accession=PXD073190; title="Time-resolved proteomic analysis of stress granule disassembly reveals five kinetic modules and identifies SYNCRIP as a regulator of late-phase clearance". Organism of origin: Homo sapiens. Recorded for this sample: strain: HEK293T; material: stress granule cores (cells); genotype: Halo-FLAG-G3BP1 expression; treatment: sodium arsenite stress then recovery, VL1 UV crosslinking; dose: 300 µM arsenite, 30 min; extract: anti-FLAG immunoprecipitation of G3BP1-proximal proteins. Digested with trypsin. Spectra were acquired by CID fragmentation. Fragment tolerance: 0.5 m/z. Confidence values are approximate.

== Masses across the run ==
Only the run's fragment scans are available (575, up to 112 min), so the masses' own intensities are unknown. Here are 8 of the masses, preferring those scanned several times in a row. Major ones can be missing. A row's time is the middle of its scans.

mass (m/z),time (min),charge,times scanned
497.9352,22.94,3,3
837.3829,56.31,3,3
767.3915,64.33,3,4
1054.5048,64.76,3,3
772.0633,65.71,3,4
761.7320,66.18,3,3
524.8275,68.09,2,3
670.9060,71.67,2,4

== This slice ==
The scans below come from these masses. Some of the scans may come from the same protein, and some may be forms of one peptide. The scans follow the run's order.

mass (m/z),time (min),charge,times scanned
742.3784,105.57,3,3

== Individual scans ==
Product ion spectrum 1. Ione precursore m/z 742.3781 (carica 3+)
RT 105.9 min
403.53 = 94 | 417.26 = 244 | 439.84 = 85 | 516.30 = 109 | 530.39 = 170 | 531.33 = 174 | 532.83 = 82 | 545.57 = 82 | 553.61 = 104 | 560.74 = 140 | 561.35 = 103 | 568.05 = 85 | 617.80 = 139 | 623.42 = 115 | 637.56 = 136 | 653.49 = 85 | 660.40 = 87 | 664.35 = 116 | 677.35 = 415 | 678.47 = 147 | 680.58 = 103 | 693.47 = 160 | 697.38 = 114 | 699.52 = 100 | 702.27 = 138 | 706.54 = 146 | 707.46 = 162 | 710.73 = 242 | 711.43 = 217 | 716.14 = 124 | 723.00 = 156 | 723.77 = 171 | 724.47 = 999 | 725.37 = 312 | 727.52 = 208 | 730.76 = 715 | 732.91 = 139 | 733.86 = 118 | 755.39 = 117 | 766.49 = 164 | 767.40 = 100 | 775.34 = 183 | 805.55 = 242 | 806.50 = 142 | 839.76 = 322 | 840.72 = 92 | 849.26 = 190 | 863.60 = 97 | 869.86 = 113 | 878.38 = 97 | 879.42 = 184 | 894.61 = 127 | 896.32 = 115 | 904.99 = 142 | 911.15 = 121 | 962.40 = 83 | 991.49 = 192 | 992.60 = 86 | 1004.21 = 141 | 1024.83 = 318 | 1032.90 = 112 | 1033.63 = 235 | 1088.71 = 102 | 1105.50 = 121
Match: unidentified

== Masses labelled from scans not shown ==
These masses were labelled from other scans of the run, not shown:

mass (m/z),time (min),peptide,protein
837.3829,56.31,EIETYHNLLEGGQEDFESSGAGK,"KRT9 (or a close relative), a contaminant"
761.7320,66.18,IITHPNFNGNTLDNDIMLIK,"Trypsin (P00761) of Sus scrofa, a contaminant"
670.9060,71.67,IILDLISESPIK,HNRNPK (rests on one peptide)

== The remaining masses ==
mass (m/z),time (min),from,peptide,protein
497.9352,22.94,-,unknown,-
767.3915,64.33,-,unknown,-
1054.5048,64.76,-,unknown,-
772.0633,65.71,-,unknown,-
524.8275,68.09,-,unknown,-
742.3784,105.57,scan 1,unknown,-